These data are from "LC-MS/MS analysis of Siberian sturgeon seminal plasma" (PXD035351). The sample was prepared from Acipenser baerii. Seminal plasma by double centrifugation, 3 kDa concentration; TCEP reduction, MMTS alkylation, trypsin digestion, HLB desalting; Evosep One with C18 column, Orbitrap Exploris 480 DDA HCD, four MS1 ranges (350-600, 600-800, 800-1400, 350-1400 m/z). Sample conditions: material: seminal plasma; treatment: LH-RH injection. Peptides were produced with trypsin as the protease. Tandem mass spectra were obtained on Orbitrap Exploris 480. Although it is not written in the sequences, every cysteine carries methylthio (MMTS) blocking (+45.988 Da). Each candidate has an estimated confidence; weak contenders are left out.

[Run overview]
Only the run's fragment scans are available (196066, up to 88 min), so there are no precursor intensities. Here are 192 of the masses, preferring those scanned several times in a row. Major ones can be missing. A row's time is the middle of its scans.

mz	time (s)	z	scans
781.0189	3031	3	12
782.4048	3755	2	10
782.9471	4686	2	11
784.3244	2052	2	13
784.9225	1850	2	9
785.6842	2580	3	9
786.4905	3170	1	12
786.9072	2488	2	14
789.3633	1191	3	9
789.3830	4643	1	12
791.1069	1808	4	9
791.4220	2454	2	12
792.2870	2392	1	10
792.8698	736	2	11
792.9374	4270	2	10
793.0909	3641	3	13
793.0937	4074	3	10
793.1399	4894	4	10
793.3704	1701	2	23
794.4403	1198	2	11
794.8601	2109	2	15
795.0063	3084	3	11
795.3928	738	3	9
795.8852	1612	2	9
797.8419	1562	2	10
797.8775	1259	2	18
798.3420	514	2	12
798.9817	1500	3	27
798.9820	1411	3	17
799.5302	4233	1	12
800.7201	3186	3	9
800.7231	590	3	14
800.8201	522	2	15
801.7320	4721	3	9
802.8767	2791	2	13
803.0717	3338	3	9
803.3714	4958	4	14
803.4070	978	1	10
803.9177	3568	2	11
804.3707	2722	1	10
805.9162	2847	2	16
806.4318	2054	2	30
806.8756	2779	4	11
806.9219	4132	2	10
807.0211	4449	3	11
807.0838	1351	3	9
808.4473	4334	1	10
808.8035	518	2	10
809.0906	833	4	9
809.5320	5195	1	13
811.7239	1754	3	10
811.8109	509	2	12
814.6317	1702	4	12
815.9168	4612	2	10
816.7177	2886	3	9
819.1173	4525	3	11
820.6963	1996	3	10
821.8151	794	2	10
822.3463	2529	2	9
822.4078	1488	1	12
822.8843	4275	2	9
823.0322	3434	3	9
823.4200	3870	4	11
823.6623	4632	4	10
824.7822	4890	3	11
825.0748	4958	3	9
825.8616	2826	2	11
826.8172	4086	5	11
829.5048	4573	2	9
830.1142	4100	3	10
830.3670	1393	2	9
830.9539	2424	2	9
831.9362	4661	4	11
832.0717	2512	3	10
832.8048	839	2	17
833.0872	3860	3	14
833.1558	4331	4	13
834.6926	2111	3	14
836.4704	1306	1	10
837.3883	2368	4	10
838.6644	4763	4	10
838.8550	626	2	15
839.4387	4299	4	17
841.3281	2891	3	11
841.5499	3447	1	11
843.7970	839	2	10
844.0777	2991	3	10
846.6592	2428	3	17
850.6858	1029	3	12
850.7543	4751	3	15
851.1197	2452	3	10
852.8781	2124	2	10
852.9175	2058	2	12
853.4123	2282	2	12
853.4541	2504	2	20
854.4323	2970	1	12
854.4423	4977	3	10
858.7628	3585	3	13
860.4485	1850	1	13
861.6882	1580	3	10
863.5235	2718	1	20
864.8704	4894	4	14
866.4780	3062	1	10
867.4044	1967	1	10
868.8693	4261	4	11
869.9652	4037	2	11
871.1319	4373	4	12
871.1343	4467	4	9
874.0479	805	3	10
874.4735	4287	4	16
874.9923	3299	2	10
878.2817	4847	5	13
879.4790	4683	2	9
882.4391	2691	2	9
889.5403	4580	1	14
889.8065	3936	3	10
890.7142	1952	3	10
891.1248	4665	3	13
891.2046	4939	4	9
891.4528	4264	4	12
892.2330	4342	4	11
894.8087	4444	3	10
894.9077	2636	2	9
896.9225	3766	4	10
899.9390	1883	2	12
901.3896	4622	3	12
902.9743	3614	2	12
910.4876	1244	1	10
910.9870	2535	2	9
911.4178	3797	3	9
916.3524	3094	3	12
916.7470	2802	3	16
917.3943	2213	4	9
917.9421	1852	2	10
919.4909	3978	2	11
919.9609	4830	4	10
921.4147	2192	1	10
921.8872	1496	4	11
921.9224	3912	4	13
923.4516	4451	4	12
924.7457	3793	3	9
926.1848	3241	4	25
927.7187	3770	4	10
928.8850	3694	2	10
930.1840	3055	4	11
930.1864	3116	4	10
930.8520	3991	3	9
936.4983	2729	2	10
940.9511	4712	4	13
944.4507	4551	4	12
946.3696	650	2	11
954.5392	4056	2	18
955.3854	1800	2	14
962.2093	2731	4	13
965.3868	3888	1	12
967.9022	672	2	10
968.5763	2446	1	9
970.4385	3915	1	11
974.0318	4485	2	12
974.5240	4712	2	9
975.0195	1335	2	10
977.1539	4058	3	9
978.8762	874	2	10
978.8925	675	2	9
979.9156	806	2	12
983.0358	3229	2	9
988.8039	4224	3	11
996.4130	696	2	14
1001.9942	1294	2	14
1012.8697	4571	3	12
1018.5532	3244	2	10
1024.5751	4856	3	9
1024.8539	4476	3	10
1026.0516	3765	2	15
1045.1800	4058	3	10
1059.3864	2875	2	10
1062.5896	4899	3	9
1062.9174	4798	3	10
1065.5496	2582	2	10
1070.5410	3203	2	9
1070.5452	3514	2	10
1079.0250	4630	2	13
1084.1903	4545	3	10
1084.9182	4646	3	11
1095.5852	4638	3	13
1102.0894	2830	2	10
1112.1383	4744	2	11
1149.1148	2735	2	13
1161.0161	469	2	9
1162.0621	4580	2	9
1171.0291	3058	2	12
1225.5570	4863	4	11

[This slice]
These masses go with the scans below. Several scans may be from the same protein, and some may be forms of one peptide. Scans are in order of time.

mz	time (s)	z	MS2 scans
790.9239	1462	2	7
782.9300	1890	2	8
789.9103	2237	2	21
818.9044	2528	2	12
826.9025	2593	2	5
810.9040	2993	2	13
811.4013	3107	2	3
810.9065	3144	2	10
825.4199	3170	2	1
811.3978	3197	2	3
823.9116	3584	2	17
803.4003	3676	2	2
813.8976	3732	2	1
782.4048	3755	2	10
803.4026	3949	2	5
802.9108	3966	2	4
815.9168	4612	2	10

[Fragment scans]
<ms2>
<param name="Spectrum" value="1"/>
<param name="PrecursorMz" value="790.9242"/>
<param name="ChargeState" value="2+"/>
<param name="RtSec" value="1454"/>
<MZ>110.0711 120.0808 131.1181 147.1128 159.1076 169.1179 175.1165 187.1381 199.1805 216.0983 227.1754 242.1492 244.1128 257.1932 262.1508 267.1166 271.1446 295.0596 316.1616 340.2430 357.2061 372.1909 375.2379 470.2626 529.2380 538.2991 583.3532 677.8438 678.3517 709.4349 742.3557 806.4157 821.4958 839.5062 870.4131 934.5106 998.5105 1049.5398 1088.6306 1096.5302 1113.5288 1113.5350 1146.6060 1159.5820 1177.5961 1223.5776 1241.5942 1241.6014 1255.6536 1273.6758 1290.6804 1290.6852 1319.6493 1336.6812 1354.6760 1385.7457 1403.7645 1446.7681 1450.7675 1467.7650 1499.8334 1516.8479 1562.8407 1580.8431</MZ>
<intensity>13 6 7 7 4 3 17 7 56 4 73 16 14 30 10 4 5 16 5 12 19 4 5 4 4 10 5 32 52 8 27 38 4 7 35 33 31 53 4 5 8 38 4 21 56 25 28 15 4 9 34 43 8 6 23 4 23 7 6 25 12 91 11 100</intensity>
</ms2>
Ion assignments: 175.1165 -> y1 +R | 262.1508 -> y2 +S | 375.2379 -> y3 +L | 538.2991 -> y4 +Y | 742.3557 -> y6 +GM[Oxidation] | 870.4131 -> y7 +Q | 998.5105 -> y8 +K | 1113.5350 -> y9 +D | 1241.5942 -> y10 +Q | 1354.6760 -> y11 +L | 677.8438 -> y11^2+ | 1467.7650 -> y12 +L | 227.1754 -> b2 +IL | 839.5062 -> b7 | 806.4157 -> y7-CH4SO | 934.5106 -> y8-CH4SO | 1049.5398 -> y9-CH4SO | 1177.5961 -> y10-CH4SO | 1223.5776 -> y10-H2O | 1290.6804 -> y11-CH4SO | 1403.7645 -> y12-CH4SO | 821.4958 -> b7-H2O | 199.1805 -> a2 | 1580.8431 -> p | 372.1909 -> QDK internal | 470.2626 -> LLQD internal | 678.3517 -> y11^2+ 13C
Call: ILLQDKQGM[Oxidation]YLSR
Assignment confidence: 0.99

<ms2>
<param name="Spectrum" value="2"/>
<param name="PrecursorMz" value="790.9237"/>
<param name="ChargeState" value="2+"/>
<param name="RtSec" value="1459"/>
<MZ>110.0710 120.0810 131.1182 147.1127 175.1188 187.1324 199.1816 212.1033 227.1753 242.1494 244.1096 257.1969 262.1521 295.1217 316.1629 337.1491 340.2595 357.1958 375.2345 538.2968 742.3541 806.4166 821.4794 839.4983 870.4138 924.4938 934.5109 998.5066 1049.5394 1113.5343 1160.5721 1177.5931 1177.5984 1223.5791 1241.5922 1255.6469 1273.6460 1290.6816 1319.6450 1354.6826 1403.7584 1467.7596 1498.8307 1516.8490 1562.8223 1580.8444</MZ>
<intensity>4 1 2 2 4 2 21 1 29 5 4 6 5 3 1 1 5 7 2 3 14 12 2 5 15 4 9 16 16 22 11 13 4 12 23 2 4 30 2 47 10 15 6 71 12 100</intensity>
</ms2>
Same precursor as scan 1 and at about the same time. Shared peaks include scan 1's y4, y6, y7, y8, y9, y10, y11 and y12.
Ion assignments: 175.1188 -> y1 +R | 262.1521 -> y2 +S | 375.2345 -> y3 +L | 538.2968 -> y4 +Y | 742.3541 -> y6 +GM[Oxidation] | 870.4138 -> y7 +Q | 998.5066 -> y8 +K | 1113.5343 -> y9 +D | 1241.5922 -> y10 +Q | 1354.6826 -> y11 +L | 1467.7596 -> y12 +L | 227.1753 -> b2 +IL | 340.2595 -> b3 +L | 839.4983 -> b7 | 806.4166 -> y7-CH4SO | 934.5109 -> y8-CH4SO | 1049.5394 -> y9-CH4SO | 1177.5931 -> y10-CH4SO | 1223.5791 -> y10-H2O | 1290.6816 -> y11-CH4SO | 1403.7584 -> y12-CH4SO | 821.4794 -> b7-H2O | 199.1816 -> a2 | 1580.8444 -> p | 242.1494 -> LQ internal
Call: ILLQDKQGM[Oxidation]YLSR
Assignment confidence: 0.99

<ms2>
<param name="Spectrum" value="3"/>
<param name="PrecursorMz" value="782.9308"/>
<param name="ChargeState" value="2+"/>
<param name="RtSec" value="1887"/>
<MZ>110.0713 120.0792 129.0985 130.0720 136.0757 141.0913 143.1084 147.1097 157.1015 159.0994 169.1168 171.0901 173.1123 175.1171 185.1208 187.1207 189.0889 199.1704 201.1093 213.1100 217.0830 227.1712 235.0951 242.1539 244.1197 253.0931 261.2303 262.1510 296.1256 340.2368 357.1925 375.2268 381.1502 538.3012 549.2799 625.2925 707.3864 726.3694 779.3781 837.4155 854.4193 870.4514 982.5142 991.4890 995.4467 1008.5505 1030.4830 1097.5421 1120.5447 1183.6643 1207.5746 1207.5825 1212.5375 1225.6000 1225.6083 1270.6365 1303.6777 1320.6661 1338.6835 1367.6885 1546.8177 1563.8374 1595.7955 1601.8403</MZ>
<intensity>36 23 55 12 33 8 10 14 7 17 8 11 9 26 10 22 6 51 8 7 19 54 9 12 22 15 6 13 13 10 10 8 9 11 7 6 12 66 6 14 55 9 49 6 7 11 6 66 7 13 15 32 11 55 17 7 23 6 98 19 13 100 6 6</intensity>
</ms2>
Relative to scan 2, this peptide measures about 15.99 Da lighter. Shared peaks include that scan's y1, y2 and y4. Moved by the same mass: that scan's y7 to 854.4193, y8 to 982.5142, y9 to 1097.5421, y10 to 1225.6000, y11 to 1338.6835.
Ion assignments: 175.1171 -> y1 +R | 262.1510 -> y2 +S | 538.3012 -> y4 +YL | 854.4193 -> y7 +QGM | 982.5142 -> y8 +K | 1097.5421 -> y9 +D | 549.2799 -> y9^2+ | 1225.6000 -> y10 +Q | 1338.6835 -> y11 +L | 1207.5825 -> y10-H2O | 1320.6661 -> y11-H2O | 136.0757 -> immonium Y
Call: ILLQDKQGMYLSR
Assignment confidence: 0.99

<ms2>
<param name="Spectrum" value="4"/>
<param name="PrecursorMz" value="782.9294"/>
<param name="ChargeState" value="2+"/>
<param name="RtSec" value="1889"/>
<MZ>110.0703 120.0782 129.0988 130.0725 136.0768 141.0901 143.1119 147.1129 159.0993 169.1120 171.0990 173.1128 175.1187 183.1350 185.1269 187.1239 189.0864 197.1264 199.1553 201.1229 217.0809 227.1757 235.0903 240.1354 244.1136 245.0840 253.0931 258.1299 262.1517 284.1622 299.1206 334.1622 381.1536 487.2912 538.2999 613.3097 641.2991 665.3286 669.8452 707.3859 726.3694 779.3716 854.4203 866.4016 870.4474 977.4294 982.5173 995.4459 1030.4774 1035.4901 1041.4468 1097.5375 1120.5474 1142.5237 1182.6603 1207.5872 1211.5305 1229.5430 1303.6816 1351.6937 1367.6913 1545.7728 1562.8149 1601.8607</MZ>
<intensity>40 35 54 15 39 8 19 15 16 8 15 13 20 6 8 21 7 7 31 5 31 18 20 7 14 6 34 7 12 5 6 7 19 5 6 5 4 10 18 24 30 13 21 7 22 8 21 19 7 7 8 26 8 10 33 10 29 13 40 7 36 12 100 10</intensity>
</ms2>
The same precursor as scan 3 and at about the same time. The peaks in common include scan 3's y1, y2, y4, y7, y8 and y9.
Ion assignments: 175.1187 -> y1 +R | 262.1517 -> y2 +S | 538.2999 -> y4 +YL | 726.3694 -> y6 +GM | 854.4203 -> y7 +Q | 982.5173 -> y8 +K | 1097.5375 -> y9 +D | 613.3097 -> y10^2+ +Q | 669.8452 -> y11^2+ +L | 227.1757 -> b2 +IL | 1207.5872 -> y10-H2O | 136.0768 -> immonium Y
Call: ILLQDKQGMYLSR
Assignment confidence: 0.99

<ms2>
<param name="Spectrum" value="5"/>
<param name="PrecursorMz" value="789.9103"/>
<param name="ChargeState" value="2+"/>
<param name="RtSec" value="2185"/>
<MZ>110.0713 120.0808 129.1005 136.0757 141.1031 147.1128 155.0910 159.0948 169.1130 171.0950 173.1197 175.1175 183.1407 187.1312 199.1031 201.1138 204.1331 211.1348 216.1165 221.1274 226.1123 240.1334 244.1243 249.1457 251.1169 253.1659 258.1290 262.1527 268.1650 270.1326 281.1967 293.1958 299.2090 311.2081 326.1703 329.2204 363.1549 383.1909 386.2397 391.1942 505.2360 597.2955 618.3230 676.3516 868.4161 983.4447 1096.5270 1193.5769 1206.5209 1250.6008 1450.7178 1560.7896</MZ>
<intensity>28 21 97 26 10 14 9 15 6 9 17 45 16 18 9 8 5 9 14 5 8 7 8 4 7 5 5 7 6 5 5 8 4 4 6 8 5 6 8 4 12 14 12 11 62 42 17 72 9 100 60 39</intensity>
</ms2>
Ion assignments: 175.1175 -> y1 +R | 391.1942 -> y3 +TD | 505.2360 -> y4 +N | 618.3230 -> y5 +I | 868.4161 -> y7 +SY | 983.4447 -> y8 +D | 1096.5270 -> y9 +L | 1193.5769 -> y10 +P | 597.2955 -> y10^2+ | 1250.6008 -> y11 +G | 1450.7178 -> y13 +SL | 329.2204 -> b3 +KSL | 386.2397 -> b4 +G | 311.2081 -> b3-H2O | 268.1650 -> LGP internal | 326.1703 -> PLD internal | 383.1909 -> GPLD internal | 136.0757 -> immonium Y
Call: KSLGPLDSYINTDR
Assignment confidence: 0.99

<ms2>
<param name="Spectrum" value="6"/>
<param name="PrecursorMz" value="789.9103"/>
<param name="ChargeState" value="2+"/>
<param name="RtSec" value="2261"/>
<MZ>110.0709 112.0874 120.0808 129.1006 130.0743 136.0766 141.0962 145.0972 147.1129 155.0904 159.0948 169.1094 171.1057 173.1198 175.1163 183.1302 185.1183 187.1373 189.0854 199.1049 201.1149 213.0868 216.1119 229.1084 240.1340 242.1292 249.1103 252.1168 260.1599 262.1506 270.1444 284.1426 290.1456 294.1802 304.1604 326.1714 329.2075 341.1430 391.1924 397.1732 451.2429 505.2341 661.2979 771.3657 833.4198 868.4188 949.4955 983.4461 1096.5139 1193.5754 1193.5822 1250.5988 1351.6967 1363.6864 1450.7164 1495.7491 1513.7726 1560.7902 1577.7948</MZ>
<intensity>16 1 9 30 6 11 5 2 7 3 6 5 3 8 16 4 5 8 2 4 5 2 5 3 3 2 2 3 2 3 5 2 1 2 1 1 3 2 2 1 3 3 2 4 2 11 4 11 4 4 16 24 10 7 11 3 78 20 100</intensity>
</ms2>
Same precursor as scan 5. The peaks in common include that scan's y3, y4, y7, y8, y9, y10, y11 and y13.
Ion assignments: 175.1163 -> y1 +R | 290.1456 -> y2 +D | 391.1924 -> y3 +T | 505.2341 -> y4 +N | 868.4188 -> y7 +SYI | 983.4461 -> y8 +D | 1096.5139 -> y9 +L | 1193.5822 -> y10 +P | 1250.5988 -> y11 +G | 1363.6864 -> y12 +L | 1450.7164 -> y13 +S | 199.1049 -> b2-NH3 | 326.1714 -> PLD internal | 112.0874 -> immonium R-NH3 | 136.0766 -> immonium Y
Call: KSLGPLDSYINTDR
Assignment confidence: 0.99

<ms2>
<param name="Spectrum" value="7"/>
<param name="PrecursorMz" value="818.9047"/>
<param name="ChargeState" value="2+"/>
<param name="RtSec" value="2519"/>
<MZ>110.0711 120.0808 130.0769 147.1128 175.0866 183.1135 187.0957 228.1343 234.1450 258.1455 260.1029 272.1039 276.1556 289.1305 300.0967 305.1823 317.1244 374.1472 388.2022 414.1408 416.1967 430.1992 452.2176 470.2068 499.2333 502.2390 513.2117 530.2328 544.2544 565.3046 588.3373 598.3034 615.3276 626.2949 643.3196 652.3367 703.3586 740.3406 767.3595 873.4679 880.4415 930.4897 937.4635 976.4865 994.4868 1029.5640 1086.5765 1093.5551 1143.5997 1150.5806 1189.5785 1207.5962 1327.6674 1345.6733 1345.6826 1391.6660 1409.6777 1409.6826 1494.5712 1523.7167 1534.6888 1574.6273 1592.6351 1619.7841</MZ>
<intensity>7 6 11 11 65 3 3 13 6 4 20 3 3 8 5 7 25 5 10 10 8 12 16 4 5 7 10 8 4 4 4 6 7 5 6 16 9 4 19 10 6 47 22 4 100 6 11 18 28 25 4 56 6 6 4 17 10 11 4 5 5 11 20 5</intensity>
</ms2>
Ion assignments: 147.1128 -> y1 +K | 234.1450 -> y2 +S | 305.1823 -> y3 +A | 452.2176 -> y4 +M[Oxidation] | 565.3046 -> y5 +I | 652.3367 -> y6 +S | 767.3595 -> y7 +D | 880.4415 -> y8 +I | 937.4635 -> y9 +G | 994.4868 -> y10 +G | 1093.5551 -> y11 +V | 1150.5806 -> y12 +G | 1207.5962 -> y13 +G | 1409.6777 -> y14 +W[Oxidation] | 1523.7167 -> y15 +N | 228.1343 -> b2 +IN | 544.2544 -> b5 +W[Oxidation]GG | 643.3196 -> b6 +V | 588.3373 -> y6-CH4SO | 703.3586 -> y7-CH4SO | 873.4679 -> y9-CH4SO | 930.4897 -> y10-CH4SO | 1029.5640 -> y11-CH4SO | 1086.5765 -> y12-CH4SO | 1143.5997 -> y13-CH4SO | 1189.5785 -> y13-H2O | 1345.6733 -> y14-CH4SO | 1391.6660 -> y14-H2O | 470.2068 -> b4-NH3 | 626.2949 -> b6-NH3 | 740.3406 -> b8-NH3 | 615.3276 -> a6 | 260.1029 -> W[Oxidation]G internal | 289.1305 -> NW[Oxidation]-CO internal | 317.1244 -> NW[Oxidation] internal | 374.1472 -> NW[Oxidation]G internal
Call: INW[Oxidation]GGVGGIDSIM[Oxidation]ASK
Assignment confidence: 0.90

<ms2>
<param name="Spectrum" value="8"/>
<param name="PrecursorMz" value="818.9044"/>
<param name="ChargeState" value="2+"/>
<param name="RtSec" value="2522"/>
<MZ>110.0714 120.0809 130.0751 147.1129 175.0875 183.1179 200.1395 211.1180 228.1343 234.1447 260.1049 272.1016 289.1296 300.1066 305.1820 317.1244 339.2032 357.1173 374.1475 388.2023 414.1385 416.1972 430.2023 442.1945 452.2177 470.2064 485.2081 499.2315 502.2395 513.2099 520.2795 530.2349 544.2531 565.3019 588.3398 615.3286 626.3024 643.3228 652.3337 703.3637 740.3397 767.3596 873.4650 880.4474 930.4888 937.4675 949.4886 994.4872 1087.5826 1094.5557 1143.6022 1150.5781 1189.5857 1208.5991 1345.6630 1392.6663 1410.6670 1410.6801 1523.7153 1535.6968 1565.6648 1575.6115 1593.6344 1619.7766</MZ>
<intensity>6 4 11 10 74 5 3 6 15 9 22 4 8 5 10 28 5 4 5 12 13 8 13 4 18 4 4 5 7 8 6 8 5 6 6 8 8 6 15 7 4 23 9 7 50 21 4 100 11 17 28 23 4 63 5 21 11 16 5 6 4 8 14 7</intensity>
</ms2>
Same precursor as scan 7 and at about the same time. Recurring here: scan 7's y5, y6, y7, y8, y9, y10, y12 and y15.
Ion assignments: 147.1129 -> y1 +K | 234.1447 -> y2 +S | 305.1820 -> y3 +A | 452.2177 -> y4 +M[Oxidation] | 565.3019 -> y5 +I | 652.3337 -> y6 +S | 767.3596 -> y7 +D | 880.4474 -> y8 +I | 937.4675 -> y9 +G | 994.4872 -> y10 +G | 1150.5781 -> y12 +GV | 1523.7153 -> y15 +NW[Oxidation]G | 228.1343 -> b2 +IN | 544.2531 -> b5 +W[Oxidation]GG | 643.3228 -> b6 +V | 588.3398 -> y6-CH4SO | 703.3637 -> y7-CH4SO | 873.4650 -> y9-CH4SO | 930.4888 -> y10-CH4SO | 1143.6022 -> y13-CH4SO | 1189.5857 -> y13-H2O | 470.2064 -> b4-NH3 | 740.3397 -> b8-NH3 | 200.1395 -> a2 | 615.3286 -> a6 | 317.1244 -> W[Oxidation]GG internal | 374.1475 -> NW[Oxidation]G internal
Call: INW[Oxidation]GGVGGIDSIM[Oxidation]ASK
Assignment confidence: 0.75
Could also be: none of these - 0.25

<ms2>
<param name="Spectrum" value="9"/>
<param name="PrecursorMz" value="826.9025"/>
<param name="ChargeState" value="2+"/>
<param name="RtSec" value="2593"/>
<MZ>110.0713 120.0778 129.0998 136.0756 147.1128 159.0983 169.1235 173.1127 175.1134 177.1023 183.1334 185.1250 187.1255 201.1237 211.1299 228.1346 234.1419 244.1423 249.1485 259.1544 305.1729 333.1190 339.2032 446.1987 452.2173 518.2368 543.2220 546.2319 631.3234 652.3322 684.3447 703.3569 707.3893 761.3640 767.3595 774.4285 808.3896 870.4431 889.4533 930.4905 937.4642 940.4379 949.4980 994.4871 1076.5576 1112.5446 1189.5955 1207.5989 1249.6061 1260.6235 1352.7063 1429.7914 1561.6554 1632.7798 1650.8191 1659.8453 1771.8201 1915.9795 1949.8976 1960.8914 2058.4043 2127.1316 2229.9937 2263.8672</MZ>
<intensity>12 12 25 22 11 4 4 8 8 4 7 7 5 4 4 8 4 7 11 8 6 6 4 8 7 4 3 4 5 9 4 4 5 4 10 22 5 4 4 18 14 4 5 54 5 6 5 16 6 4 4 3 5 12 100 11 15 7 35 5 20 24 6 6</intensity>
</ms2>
Relative to scan 7, the neutral mass is about 16.00 Da heavier. Recurring here: scan 7's y1, y2, y4, y6, y7, y9, y10 and y13.
Ion assignments: 147.1128 -> y1 +K | 234.1419 -> y2 +S | 452.2173 -> y4 +M[Oxidation]A | 652.3322 -> y6 +SI | 767.3595 -> y7 +D | 937.4642 -> y9 +GI | 994.4871 -> y10 +G | 1207.5989 -> y13 +GGV | 228.1346 -> b2 +IN | 446.1987 -> b3 +W[Dioxidation] | 703.3569 -> y7-CH4SO | 930.4905 -> y10-CH4SO | 1189.5955 -> y13-H2O | 543.2220 -> b5-NH3 | 333.1190 -> W[Dioxidation]GG internal
Call: INW[Dioxidation]GGVGGIDSIM[Oxidation]ASK
Assignment confidence: 0.90

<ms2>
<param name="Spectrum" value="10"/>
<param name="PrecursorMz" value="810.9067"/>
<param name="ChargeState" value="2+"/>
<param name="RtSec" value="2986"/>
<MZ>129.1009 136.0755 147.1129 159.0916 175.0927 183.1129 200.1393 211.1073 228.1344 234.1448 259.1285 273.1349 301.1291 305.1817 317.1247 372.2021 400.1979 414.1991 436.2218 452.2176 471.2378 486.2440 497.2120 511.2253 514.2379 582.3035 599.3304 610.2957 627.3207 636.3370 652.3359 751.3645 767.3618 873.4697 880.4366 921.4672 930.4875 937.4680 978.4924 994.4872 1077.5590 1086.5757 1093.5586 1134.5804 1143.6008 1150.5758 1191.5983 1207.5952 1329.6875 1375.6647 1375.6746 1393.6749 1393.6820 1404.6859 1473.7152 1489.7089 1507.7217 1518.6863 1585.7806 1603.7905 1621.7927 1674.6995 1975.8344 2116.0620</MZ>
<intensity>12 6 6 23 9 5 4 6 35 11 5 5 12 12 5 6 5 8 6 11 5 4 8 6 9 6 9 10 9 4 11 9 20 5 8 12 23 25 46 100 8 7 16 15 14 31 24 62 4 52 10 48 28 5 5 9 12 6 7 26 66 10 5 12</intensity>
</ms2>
Relative to scan 7, this peptide measures about 16.00 Da lighter. Recurring here: that scan's y6, y7, y8, y9, y10, y11, y12 and y13. Moved by the same mass: that scan's b6 to 627.3207, y14 to 1393.6749, y15 to 1507.7217.
Ion assignments: 147.1129 -> y1 +K | 234.1448 -> y2 +S | 305.1817 -> y3 +A | 452.2176 -> y4 +M[Oxidation] | 652.3359 -> y6 +SI | 767.3618 -> y7 +D | 880.4366 -> y8 +I | 937.4680 -> y9 +G | 994.4872 -> y10 +G | 1093.5586 -> y11 +V | 1150.5758 -> y12 +G | 1207.5952 -> y13 +G | 1393.6749 -> y14 +W | 1507.7217 -> y15 +N | 228.1344 -> b2 +IN | 471.2378 -> b4 +WG | 627.3207 -> b6 +GV | 129.1009 -> y1-H2O | 873.4697 -> y9-CH4SO | 930.4875 -> y10-CH4SO | 1086.5757 -> y12-CH4SO | 1143.6008 -> y13-CH4SO | 1329.6875 -> y14-CH4SO | 1375.6647 -> y14-H2O | 1489.7089 -> y15-H2O | 211.1073 -> b2-NH3 | 511.2253 -> b5-NH3 | 610.2957 -> b6-NH3 | 200.1393 -> a2 | 599.3304 -> a6 | 273.1349 -> NW-CO internal | 301.1291 -> NW internal | 400.1979 -> WGGV internal | 159.0916 -> immonium W
Call: INWGGVGGIDSIM[Oxidation]ASK
Assignment confidence: 0.99

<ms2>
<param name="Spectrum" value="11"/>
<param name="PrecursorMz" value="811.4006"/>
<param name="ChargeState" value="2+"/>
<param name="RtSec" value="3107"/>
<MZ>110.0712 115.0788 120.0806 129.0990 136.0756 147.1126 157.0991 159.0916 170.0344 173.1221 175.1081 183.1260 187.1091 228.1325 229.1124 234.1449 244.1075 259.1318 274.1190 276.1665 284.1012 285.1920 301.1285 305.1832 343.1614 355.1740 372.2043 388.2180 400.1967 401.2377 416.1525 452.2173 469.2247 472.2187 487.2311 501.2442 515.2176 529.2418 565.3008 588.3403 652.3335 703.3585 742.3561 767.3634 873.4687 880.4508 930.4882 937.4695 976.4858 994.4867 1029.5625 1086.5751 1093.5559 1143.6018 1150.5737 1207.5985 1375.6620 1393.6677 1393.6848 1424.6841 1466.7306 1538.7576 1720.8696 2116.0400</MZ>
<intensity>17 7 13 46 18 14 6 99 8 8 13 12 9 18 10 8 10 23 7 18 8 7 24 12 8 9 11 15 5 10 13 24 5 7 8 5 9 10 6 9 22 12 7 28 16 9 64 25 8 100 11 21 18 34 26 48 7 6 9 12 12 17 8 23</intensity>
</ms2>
Against scan 10, the neutral mass is about 0.99 Da heavier. The peaks in common include scan 10's y7, y8, y9, y10, y11, y12, y13 and y14. Shifted by that mass: scan 10's b4 to 472.2187.
Ion assignments: 147.1126 -> y1 +K | 234.1449 -> y2 +S | 305.1832 -> y3 +A | 452.2173 -> y4 +M[Oxidation] | 565.3008 -> y5 +I | 652.3335 -> y6 +S | 767.3634 -> y7 +D | 880.4508 -> y8 +I | 937.4695 -> y9 +G | 994.4867 -> y10 +G | 1093.5559 -> y11 +V | 1150.5737 -> y12 +G | 1207.5985 -> y13 +G | 1393.6848 -> y14 +W | 472.2187 -> b4 | 529.2418 -> b5 +G | 742.3561 -> b8 +VGG | 388.2180 -> y4-CH4SO | 703.3585 -> y7-CH4SO | 873.4687 -> y9-CH4SO | 930.4882 -> y10-CH4SO | 976.4858 -> y10-H2O | 1029.5625 -> y11-CH4SO | 1086.5751 -> y12-CH4SO | 1143.6018 -> y13-CH4SO | 1375.6620 -> y14-H2O | 501.2442 -> a5 | 157.0991 -> GV internal | 228.1325 -> GGI internal | 244.1075 -> WG internal | 301.1285 -> WGG internal | 343.1614 -> GGID internal | 400.1967 -> WGGV internal | 159.0916 -> immonium W
Call: IN[Deamidated]WGGVGGIDSIM[Oxidation]ASK
Assignment confidence: 0.95

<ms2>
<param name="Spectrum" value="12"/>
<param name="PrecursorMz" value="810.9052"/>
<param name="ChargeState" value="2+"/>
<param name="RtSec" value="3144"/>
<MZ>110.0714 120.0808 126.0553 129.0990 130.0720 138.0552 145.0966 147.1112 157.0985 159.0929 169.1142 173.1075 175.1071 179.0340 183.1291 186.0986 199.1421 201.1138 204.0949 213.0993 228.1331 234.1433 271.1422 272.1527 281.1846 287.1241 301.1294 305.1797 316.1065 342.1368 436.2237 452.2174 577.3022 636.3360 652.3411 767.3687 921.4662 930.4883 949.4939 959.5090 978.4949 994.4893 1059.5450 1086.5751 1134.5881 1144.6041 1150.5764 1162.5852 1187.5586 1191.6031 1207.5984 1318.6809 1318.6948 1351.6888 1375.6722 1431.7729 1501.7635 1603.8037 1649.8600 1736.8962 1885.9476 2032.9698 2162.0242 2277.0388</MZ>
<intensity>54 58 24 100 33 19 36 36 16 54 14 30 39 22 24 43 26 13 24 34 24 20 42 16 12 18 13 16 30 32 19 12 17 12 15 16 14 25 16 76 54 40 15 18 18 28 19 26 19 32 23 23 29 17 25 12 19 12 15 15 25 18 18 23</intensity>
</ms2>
Same precursor as scan 10, but 3 min later. Recurring here: scan 10's y2, y3, y4, y6, y7, y10, y12 and y13.
Ion assignments: 147.1112 -> y1 +K | 234.1433 -> y2 +S | 305.1797 -> y3 +A | 452.2174 -> y4 +M[Oxidation] | 652.3411 -> y6 +SI | 767.3687 -> y7 +D | 994.4893 -> y10 +GGI | 1150.5764 -> y12 +GV | 1207.5984 -> y13 +G | 228.1331 -> b2 +IN | 930.4883 -> y10-CH4SO | 1086.5751 -> y12-CH4SO | 1375.6722 -> y14-H2O | 159.0929 -> immonium W
Call: INWGGVGGIDSIM[Oxidation]ASK
Assignment confidence: 0.98

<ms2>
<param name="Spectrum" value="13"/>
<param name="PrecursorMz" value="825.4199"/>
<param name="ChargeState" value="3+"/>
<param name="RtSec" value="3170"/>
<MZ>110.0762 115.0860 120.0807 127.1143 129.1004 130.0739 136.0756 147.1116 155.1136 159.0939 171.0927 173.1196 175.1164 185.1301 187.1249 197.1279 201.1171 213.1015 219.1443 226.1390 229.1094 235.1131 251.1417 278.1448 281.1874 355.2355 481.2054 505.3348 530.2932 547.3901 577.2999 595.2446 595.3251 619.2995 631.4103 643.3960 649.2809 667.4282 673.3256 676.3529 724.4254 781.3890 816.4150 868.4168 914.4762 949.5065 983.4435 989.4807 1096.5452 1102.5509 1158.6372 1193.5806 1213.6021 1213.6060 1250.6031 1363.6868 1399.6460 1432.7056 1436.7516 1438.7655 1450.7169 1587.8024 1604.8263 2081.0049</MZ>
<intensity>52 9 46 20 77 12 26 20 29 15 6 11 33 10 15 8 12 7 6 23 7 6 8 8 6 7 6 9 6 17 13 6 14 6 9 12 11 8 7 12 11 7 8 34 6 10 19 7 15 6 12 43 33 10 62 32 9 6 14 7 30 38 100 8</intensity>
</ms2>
Compared with scan 5, this peptide measures about 895.43 Da heavier. The peaks in common include scan 5's y1, y7, y8, y10, y11 and y13.
Ion assignments: 175.1164 -> y1 +R | 781.3890 -> y6 | 868.4168 -> y7 +S | 983.4435 -> y8 +D | 1193.5806 -> y10 +PL | 1250.6031 -> y11 +G | 1363.6868 -> y12 +L | 1450.7169 -> y13 +S | 1432.7056 -> y13-H2O | 136.0756 -> immonium Y
Call: [Acetyl]-GNAYLHPTKSLGPLDSYINTDR
Assignment confidence: 0.85
Could also be: none of these - 0.15

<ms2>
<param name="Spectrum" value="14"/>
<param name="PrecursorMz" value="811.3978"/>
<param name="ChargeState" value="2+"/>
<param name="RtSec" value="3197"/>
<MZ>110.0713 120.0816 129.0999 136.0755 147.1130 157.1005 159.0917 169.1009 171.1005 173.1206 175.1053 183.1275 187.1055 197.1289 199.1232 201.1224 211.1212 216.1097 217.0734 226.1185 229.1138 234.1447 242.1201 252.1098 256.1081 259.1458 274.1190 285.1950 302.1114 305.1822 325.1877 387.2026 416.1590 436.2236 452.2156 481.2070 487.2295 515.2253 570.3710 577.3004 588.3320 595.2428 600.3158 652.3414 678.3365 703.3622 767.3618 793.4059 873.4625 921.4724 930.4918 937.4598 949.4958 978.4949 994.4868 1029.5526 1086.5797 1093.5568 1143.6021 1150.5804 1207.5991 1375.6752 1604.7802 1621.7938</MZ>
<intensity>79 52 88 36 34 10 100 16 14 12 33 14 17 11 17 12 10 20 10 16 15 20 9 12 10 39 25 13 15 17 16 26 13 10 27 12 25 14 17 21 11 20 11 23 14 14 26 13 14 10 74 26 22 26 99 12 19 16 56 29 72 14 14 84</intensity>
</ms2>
The same precursor as scan 11. The peaks in common include that scan's y3, y4, y7, y9, y10, y11, y12 and y13.
Ion assignments: 147.1130 -> y1 +K | 234.1447 -> y2 +S | 305.1822 -> y3 +A | 452.2156 -> y4 +M[Oxidation] | 767.3618 -> y7 +DSI | 937.4598 -> y9 +GI | 994.4868 -> y10 +G | 1093.5568 -> y11 +V | 1150.5804 -> y12 +G | 1207.5991 -> y13 +G | 588.3320 -> y6-CH4SO | 703.3622 -> y7-CH4SO | 873.4625 -> y9-CH4SO | 930.4918 -> y10-CH4SO | 1029.5526 -> y11-CH4SO | 1086.5797 -> y12-CH4SO | 1143.6021 -> y13-CH4SO | 1375.6752 -> y14-H2O | 201.1224 -> a2 | 387.2026 -> a3 | 1621.7938 -> p | 416.1590 -> N[Deamidated]WGG internal | 159.0917 -> immonium W
Call: IN[Deamidated]WGGVGGIDSIM[Oxidation]ASK
Assignment confidence: 0.98

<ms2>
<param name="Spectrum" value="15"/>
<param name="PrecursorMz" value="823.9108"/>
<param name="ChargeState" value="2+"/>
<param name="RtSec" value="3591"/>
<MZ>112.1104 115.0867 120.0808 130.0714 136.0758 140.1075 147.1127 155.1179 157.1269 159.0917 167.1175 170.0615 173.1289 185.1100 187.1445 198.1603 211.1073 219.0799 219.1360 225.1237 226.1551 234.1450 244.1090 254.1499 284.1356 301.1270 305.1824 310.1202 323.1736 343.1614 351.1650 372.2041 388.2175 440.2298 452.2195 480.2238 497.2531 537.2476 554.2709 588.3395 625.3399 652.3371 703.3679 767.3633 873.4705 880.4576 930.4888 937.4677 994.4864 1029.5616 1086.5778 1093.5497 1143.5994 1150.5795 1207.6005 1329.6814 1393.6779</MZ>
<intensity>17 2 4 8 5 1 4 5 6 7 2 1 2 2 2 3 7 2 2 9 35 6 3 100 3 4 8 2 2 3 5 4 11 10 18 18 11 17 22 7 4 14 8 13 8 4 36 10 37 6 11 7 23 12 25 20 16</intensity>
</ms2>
Against scan 7, the neutral mass is about 10.01 Da heavier. The peaks in common include scan 7's y4, y6, y7, y9, y10, y11, y12 and y13. Shifted by that mass: scan 7's b5 to 554.2709.
Ion assignments: 147.1127 -> y1 +K | 234.1450 -> y2 +S | 305.1824 -> y3 +A | 452.2195 -> y4 +M[Oxidation] | 652.3371 -> y6 +SI | 767.3633 -> y7 +D | 937.4677 -> y9 +GI | 994.4864 -> y10 +G | 1093.5497 -> y11 +V | 1150.5795 -> y12 +G | 1207.6005 -> y13 +G | 1393.6779 -> y14 +W | 140.1075 -> b1 +[Delta:H(2)C(2)]-I | 254.1499 -> b2 +N | 440.2298 -> b3 +W | 497.2531 -> b4 +G | 554.2709 -> b5 +G | 880.4576 -> b9 | 388.2175 -> y4-CH4SO | 588.3395 -> y6-CH4SO | 703.3679 -> y7-CH4SO | 873.4705 -> y9-CH4SO | 930.4888 -> y10-CH4SO | 1029.5616 -> y11-CH4SO | 1086.5778 -> y12-CH4SO | 1143.5994 -> y13-CH4SO | 1329.6814 -> y14-CH4SO | 480.2238 -> b4-NH3 | 537.2476 -> b5-NH3 | 112.1104 -> a1 | 226.1551 -> a2 | 219.0799 -> M[Oxidation]A internal | 244.1090 -> WG internal | 343.1614 -> GGID internal | 159.0917 -> immonium W
Call: [Delta:H(2)C(2)]-INWGGVGGIDSIM[Oxidation]ASK
Assignment confidence: 0.80
Could also be: none of these - 0.20

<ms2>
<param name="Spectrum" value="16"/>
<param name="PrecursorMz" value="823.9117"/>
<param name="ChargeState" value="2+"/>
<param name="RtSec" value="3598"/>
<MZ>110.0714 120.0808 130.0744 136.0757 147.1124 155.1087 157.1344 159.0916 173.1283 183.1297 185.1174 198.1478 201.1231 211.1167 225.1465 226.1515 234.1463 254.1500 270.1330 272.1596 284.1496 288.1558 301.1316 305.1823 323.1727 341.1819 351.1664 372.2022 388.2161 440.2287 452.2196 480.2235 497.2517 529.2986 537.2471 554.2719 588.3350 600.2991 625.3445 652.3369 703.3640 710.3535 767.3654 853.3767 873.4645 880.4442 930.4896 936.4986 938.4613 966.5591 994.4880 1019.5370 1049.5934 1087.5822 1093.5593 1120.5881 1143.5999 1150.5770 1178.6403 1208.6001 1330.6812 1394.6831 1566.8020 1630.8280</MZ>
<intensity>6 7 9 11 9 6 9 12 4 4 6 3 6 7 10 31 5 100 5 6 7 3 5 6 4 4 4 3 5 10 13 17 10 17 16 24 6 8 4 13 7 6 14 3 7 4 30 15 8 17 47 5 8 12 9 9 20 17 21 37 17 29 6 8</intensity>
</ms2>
Against scan 7, this peptide measures about 10.01 Da heavier. The peaks in common include scan 7's y3, y4, y6, y7, y8, y10, y11 and y12. Moved by the same mass: that scan's b5 to 554.2719.
Ion assignments: 147.1124 -> y1 +K | 234.1463 -> y2 +S | 305.1823 -> y3 +A | 452.2196 -> y4 +M[Oxidation] | 652.3369 -> y6 +SI | 767.3654 -> y7 +D | 880.4442 -> y8 +I | 994.4880 -> y10 +GG | 1093.5593 -> y11 +V | 1150.5770 -> y12 +G | 254.1500 -> b2 +[Delta:H(2)C(2)]-IN | 440.2287 -> b3 +W | 497.2517 -> b4 +G | 554.2719 -> b5 +G | 710.3535 -> b7 +VG | 288.1558 -> y3-NH3 | 388.2161 -> y4-CH4SO | 588.3350 -> y6-CH4SO | 703.3640 -> y7-CH4SO | 873.4645 -> y9-CH4SO | 930.4896 -> y10-CH4SO | 1143.5999 -> y13-CH4SO | 480.2235 -> b4-NH3 | 537.2471 -> b5-NH3 | 226.1515 -> a2 | 173.1283 -> SI-CO internal | 201.1231 -> SI internal | 301.1316 -> NW internal | 159.0916 -> immonium W
Call: [Delta:H(2)C(2)]-INWGGVGGIDSIM[Oxidation]ASK
Assignment confidence: 0.85
Could also be: none of these - 0.15

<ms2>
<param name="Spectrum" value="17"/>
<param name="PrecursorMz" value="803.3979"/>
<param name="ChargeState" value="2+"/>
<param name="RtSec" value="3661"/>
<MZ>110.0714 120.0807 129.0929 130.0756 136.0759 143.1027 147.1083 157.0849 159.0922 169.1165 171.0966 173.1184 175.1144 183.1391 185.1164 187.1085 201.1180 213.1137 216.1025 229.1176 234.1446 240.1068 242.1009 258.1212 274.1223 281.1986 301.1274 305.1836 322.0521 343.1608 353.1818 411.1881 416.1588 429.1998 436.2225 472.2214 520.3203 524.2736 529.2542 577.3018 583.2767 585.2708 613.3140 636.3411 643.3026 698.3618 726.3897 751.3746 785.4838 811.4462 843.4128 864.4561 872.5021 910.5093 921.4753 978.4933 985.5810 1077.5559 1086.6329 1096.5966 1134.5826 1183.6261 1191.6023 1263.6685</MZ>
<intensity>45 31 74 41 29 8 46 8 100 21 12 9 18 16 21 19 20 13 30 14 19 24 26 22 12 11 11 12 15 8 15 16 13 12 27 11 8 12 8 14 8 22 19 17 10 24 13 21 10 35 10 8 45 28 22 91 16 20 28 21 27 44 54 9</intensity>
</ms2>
Against scan 14, the neutral mass is about 16.00 Da lighter. The peaks in common include that scan's y2 and y3. Moved by the same mass: that scan's y4 to 436.2225, y7 to 751.3746, y9 to 921.4753, y10 to 978.4933, y11 to 1077.5559.
Ion assignments: 234.1446 -> y2 +SK | 305.1836 -> y3 +A | 436.2225 -> y4 +M | 636.3411 -> y6 +SI | 751.3746 -> y7 +D | 864.4561 -> y8 +I | 921.4753 -> y9 +G | 978.4933 -> y10 +G | 1077.5559 -> y11 +V | 1134.5826 -> y12 +G | 1191.6023 -> y13 +G | 229.1176 -> b2 +IN[Deamidated] | 472.2214 -> b4 +WG | 301.1274 -> WGG internal | 343.1608 -> GGID internal | 416.1588 -> N[Deamidated]WGG internal | 159.0922 -> immonium W
Call: IN[Deamidated]WGGVGGIDSIMASK
Assignment confidence: 0.98

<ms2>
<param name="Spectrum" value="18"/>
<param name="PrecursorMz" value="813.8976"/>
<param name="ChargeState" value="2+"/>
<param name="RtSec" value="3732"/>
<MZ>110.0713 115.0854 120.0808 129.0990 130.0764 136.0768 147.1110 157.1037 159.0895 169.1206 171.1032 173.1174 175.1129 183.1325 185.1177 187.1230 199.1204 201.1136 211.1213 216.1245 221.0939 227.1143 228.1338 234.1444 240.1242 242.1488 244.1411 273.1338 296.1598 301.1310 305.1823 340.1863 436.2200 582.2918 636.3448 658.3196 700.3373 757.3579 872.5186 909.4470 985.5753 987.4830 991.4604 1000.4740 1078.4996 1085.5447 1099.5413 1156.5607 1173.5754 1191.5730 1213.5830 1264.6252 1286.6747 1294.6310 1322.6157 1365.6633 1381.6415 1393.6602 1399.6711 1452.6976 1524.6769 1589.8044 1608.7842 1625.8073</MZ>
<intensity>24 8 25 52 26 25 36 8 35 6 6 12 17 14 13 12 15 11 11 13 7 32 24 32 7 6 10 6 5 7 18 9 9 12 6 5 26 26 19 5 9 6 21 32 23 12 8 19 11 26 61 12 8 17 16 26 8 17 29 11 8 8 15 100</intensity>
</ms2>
Relative to scan 10, the neutral mass is about 5.98 Da heavier. Recurring here: that scan's b2, y1, y2 and y3. Shifted by that mass: scan 10's y10 to 1000.4740, y11 to 1099.5413, y12 to 1156.5607, y13 to 1213.5830, y14 to 1399.6711.
Ion assignments: 147.1110 -> y1 +K | 234.1444 -> y2 +S | 305.1823 -> y3 +A | 436.2200 -> y4 +M | 636.3448 -> y6 +SI | 1000.4740 -> y10 | 1099.5413 -> y11 +V | 1156.5607 -> y12 +G | 1213.5830 -> y13 +G | 1399.6711 -> y14 +W | 700.3373 -> y14^2+ | 757.3579 -> y15^2+ +N | 228.1338 -> b2 +IN | 991.4604 -> b10 | 1078.4996 -> b11 +S | 1191.5730 -> b12 +I | 1322.6157 -> b13 +M | 1393.6602 -> b14 +A | 1381.6415 -> y14-H2O | 1173.5754 -> b12-H2O | 1365.6633 -> a14 | 273.1338 -> NW-CO internal | 301.1310 -> NW internal | 159.0895 -> immonium W
Call: INWGGVGGIDSIMASK with a sodium ion in place of a proton (+21.982 Da); the site is not settled
Assignment confidence: 0.90

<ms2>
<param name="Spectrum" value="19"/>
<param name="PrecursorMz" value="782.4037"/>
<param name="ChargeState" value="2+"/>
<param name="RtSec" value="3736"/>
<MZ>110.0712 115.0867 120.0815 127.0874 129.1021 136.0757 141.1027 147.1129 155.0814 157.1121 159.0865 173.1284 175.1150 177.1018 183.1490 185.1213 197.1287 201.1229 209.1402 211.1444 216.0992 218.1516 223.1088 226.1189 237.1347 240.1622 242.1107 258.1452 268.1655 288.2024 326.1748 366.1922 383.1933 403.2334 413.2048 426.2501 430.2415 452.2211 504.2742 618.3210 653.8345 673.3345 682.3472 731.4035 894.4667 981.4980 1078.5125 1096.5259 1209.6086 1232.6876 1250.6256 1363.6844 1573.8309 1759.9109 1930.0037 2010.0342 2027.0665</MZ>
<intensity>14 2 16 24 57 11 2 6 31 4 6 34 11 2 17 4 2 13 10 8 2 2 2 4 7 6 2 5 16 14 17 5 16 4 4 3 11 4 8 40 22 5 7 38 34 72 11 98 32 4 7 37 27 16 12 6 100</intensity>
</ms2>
Ion assignments: 288.2024 -> y2 +RL | 403.2334 -> y3 +D | 504.2742 -> y4 +T | 618.3210 -> y5 +N | 731.4035 -> y6 +I | 894.4667 -> y7 +Y | 981.4980 -> y8 +S | 1096.5259 -> y9 +D | 1209.6086 -> y10 +L | 653.8345 -> y11^2+ +P | 1363.6844 -> y12 +G | 682.3472 -> y12^2+ | 201.1229 -> b2 +SL | 258.1452 -> b3 +G | 1078.5125 -> y9-H2O | 673.3345 -> y12-H2O^2+ | 173.1284 -> a2 | 127.0874 -> GP-CO internal | 155.0814 -> GP internal | 183.1490 -> PL-CO internal | 211.1444 -> PL internal | 216.0992 -> NT internal | 268.1655 -> LGP internal | 383.1933 -> GPLD internal | 413.2048 -> PLDS internal | 136.0757 -> immonium Y
Call: SLGPLDSYINTDRL
Assignment confidence: 0.99

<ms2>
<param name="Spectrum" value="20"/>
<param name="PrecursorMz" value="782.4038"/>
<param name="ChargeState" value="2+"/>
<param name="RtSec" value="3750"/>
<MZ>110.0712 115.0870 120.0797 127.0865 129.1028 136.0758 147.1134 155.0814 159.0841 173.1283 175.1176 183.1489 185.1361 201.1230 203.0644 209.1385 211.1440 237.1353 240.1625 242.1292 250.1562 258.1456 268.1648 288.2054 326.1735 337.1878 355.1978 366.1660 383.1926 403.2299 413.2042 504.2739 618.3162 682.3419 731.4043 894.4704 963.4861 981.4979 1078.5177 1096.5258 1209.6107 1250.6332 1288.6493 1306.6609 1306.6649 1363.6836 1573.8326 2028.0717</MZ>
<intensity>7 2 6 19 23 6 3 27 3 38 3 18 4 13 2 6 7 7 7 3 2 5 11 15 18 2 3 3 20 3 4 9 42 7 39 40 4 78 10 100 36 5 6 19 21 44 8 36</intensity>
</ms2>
Same precursor as scan 19 and at about the same time. Recurring here: that scan's y5, y6, y7, y8, y9, y10, y12 and y12^2+.
Ion assignments: 288.2054 -> y2 +RL | 403.2299 -> y3 +D | 504.2739 -> y4 +T | 618.3162 -> y5 +N | 731.4043 -> y6 +I | 894.4704 -> y7 +Y | 981.4979 -> y8 +S | 1096.5258 -> y9 +D | 1209.6107 -> y10 +L | 1306.6649 -> y11 +P | 1363.6836 -> y12 +G | 682.3419 -> y12^2+ | 201.1230 -> b2 +SL | 258.1456 -> b3 +G | 355.1978 -> b4 +P | 963.4861 -> y8-H2O | 1078.5177 -> y9-H2O | 1288.6493 -> y11-H2O | 337.1878 -> b4-H2O | 173.1283 -> a2 | 127.0865 -> GP-CO internal | 155.0814 -> GP internal | 183.1489 -> PL-CO internal | 203.0644 -> DS internal | 211.1440 -> PL internal | 268.1648 -> LGP internal | 326.1735 -> PLD internal | 383.1926 -> GPLD internal | 413.2042 -> PLDS internal | 136.0758 -> immonium Y
Call: SLGPLDSYINTDRL
Assignment confidence: 0.99

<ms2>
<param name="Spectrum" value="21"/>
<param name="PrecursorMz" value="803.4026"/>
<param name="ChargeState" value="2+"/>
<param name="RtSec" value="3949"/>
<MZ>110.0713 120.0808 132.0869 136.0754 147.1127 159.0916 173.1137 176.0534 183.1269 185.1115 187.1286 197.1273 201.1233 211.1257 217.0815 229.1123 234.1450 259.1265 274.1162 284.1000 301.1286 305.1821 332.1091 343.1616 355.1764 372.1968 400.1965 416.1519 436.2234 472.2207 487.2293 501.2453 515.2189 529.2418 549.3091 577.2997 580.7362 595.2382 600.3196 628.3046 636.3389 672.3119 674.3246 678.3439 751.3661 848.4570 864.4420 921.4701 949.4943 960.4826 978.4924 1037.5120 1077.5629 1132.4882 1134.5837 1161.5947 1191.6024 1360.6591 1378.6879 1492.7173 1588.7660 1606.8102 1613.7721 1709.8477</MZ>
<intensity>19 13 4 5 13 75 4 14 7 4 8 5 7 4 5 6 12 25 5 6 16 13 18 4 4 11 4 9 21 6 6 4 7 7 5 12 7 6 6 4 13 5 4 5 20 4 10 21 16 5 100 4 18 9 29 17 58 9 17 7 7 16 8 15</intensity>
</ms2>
The same precursor as scan 17, but 5 min later. Recurring here: scan 17's y6, y7, y8, y9, y10, y11, y12 and y13.
Ion assignments: 147.1127 -> y1 +K | 234.1450 -> y2 +S | 305.1821 -> y3 +A | 436.2234 -> y4 +M | 549.3091 -> y5 +I | 636.3389 -> y6 +S | 751.3661 -> y7 +D | 864.4420 -> y8 +I | 921.4701 -> y9 +G | 978.4924 -> y10 +G | 1077.5629 -> y11 +V | 1134.5837 -> y12 +G | 1191.6024 -> y13 +G | 1492.7173 -> y15 +N[Deamidated]W | 472.2207 -> b4 | 529.2418 -> b5 +G | 628.3046 -> b6 +V | 960.4826 -> y10-H2O | 1360.6591 -> y14-NH3 | 201.1233 -> a2 | 501.2453 -> a5 | 301.1286 -> WGG internal | 343.1616 -> GGID internal | 400.1965 -> WGGV internal | 159.0916 -> immonium W
Call: IN[Deamidated]WGGVGGIDSIMASK
Assignment confidence: 0.95

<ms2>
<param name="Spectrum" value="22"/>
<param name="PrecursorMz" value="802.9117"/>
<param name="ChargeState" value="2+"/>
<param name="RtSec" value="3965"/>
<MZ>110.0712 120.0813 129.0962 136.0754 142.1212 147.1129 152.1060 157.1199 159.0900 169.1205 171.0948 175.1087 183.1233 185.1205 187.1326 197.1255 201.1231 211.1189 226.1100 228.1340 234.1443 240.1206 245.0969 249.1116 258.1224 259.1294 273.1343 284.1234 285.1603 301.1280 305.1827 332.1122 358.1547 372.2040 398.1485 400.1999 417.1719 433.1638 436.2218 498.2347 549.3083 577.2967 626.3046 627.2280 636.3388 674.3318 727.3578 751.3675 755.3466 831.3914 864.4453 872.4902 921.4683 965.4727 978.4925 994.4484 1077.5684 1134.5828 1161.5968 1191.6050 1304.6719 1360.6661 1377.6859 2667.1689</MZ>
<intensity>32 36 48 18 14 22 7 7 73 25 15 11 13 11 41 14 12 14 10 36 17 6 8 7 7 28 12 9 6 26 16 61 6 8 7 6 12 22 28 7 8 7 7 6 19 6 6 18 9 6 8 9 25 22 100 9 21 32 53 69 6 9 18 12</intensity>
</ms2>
Relative to scan 17, the neutral mass is about 0.97 Da lighter. Shared peaks include that scan's y6, y7, y8, y9, y10, y11, y12 and y13.
Ion assignments: 147.1129 -> y1 +K | 234.1443 -> y2 +S | 305.1827 -> y3 +A | 436.2218 -> y4 +M | 549.3083 -> y5 +I | 636.3388 -> y6 +S | 751.3675 -> y7 +D | 864.4453 -> y8 +I | 921.4683 -> y9 +G | 978.4925 -> y10 +G | 1077.5684 -> y11 +V | 1134.5828 -> y12 +G | 1191.6050 -> y13 +G | 1377.6859 -> y14 +W | 228.1340 -> b2 +IN | 1360.6661 -> y14-NH3 | 201.1231 -> SI internal | 273.1343 -> NW-CO internal | 301.1280 -> NW internal | 400.1999 -> WGGV internal | 159.0900 -> immonium W
Call: INWGGVGGIDSIMASK
Assignment confidence: 0.99

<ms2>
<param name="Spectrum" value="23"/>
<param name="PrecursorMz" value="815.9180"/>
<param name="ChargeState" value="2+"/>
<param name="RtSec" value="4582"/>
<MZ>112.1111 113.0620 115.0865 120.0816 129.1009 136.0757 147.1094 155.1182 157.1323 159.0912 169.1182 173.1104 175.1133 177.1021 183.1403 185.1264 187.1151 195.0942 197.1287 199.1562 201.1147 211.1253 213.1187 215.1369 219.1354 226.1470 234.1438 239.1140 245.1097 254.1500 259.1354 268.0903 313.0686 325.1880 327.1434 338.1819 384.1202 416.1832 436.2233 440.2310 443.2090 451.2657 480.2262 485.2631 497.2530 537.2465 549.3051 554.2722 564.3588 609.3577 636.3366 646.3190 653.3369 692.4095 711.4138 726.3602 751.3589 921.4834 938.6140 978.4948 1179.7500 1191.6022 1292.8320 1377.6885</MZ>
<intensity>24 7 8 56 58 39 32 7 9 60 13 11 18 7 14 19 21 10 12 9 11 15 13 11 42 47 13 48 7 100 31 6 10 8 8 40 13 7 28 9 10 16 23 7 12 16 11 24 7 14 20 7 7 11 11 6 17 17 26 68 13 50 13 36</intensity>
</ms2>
Relative to scan 16, the neutral mass is about 15.99 Da lighter. Shared peaks include scan 16's b2, b3, b4, b5 and y2. Moved by the same mass: that scan's y4 to 436.2233, y6 to 636.3366, y10 to 978.4948.
Ion assignments: 234.1438 -> y2 +SK | 436.2233 -> y4 +MA | 549.3051 -> y5 +I | 636.3366 -> y6 +S | 751.3589 -> y7 +D | 921.4834 -> y9 +GI | 978.4948 -> y10 +G | 1191.6022 -> y13 +GGV | 1377.6885 -> y14 +W | 254.1500 -> b2 +[Delta:H(2)C(2)]-IN | 440.2310 -> b3 +W | 497.2530 -> b4 +G | 554.2722 -> b5 +G | 653.3369 -> b6 +V | 129.1009 -> y1-H2O | 480.2262 -> b4-NH3 | 537.2465 -> b5-NH3 | 112.1111 -> a1 | 159.0912 -> immonium W
Call: [Delta:H(2)C(2)]-INWGGVGGIDSIMASK
Assignment confidence: 0.75
Could also be: none of these - 0.25

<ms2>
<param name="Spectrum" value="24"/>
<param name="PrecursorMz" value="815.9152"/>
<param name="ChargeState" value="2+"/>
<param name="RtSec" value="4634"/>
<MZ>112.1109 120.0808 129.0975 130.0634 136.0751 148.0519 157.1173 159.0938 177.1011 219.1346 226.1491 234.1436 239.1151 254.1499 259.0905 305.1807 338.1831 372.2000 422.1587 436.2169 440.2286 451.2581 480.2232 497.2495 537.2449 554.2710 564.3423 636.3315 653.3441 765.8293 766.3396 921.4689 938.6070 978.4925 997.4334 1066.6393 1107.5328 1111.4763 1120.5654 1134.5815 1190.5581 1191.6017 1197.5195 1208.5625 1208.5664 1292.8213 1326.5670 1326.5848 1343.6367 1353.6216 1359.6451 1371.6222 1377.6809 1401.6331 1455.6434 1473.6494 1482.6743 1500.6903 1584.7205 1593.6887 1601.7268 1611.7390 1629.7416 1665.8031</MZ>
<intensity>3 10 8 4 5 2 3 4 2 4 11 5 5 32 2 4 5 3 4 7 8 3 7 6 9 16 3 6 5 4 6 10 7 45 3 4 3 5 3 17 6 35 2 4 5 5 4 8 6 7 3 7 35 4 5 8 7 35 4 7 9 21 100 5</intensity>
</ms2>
Compared with scan 16, this peptide measures about 15.99 Da lighter. Shared peaks include that scan's b2, b3, b4, b5, y2 and y3. Shifted by that mass: scan 16's y4 to 436.2169, y6 to 636.3315, y10 to 978.4925, y12 to 1134.5815.
Ion assignments: 234.1436 -> y2 +SK | 305.1807 -> y3 +A | 436.2169 -> y4 +M | 636.3315 -> y6 +SI | 921.4689 -> y9 +GID | 978.4925 -> y10 +G | 1134.5815 -> y12 +GV | 1191.6017 -> y13 +G | 1377.6809 -> y14 +W | 254.1499 -> b2 +[Delta:H(2)C(2)]-IN | 440.2286 -> b3 +W | 497.2495 -> b4 +G | 554.2710 -> b5 +G | 653.3441 -> b6 +V | 480.2232 -> b4-NH3 | 537.2449 -> b5-NH3 | 112.1109 -> a1 | 159.0938 -> immonium W
Call: [Delta:H(2)C(2)]-INWGGVGGIDSIMASK
Assignment confidence: 0.75
Could also be: none of these - 0.25

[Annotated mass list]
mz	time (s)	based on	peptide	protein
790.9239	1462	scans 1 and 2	ILLQDKQGM[Oxidation]YLSR	Uncharacterized protein (A0A444UV08)
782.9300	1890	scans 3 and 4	ILLQDKQGMYLSR	Uncharacterized protein (A0A444UV08)
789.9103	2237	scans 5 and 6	KSLGPLDSYINTDR	Uncharacterized protein (A0A444UV08)
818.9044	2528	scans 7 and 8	INW[Oxidation]GGVGGIDSIM[Oxidation]ASK	Uncharacterized protein (A0A444UV08)
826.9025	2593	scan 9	INW[Dioxidation]GGVGGIDSIM[Oxidation]ASK	Uncharacterized protein (A0A444UV08)
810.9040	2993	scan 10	INWGGVGGIDSIM[Oxidation]ASK	Uncharacterized protein (A0A444UV08)
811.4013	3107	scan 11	IN[Deamidated]WGGVGGIDSIM[Oxidation]ASK	Uncharacterized protein (A0A444UV08)
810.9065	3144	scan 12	INWGGVGGIDSIM[Oxidation]ASK	Uncharacterized protein (A0A444UV08)
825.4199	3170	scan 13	[Acetyl]-GNAYLHPTKSLGPLDSYINTDR	Uncharacterized protein (A0A444UV08)
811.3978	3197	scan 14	IN[Deamidated]WGGVGGIDSIM[Oxidation]ASK	Uncharacterized protein (A0A444UV08)
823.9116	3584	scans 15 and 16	[Delta:H(2)C(2)]-INWGGVGGIDSIM[Oxidation]ASK	Uncharacterized protein (A0A444UV08)
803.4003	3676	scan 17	IN[Deamidated]WGGVGGIDSIMASK	Uncharacterized protein (A0A444UV08)
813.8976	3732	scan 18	INWGGVGGIDSIMASK with a sodium ion in place of a proton (+21.982 Da); the site is not settled	Uncharacterized protein (A0A444UV08)
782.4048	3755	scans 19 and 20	SLGPLDSYINTDRL	Uncharacterized protein (A0A444UV08)
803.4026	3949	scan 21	IN[Deamidated]WGGVGGIDSIMASK	Uncharacterized protein (A0A444UV08)
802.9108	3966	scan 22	INWGGVGGIDSIMASK	Uncharacterized protein (A0A444UV08)
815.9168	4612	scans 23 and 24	[Delta:H(2)C(2)]-INWGGVGGIDSIMASK (uncertain)	Uncharacterized protein (A0A444UV08), if the peptide is right

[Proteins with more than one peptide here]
- Scans 1, 2, 3, 4, 5, 6, 7, 9, 10, 11, 12, 13, 14, 16, 17, 18, 19, 20, 21 and 22: 5 peptides of Uncharacterized protein (EOD39_20582, A0A444UV08, Acipenser ruthenus). These scans cover residues 2-24 and 70-98 of its 125 residues. Scans 8, 15, 23 and 24 may belong here too.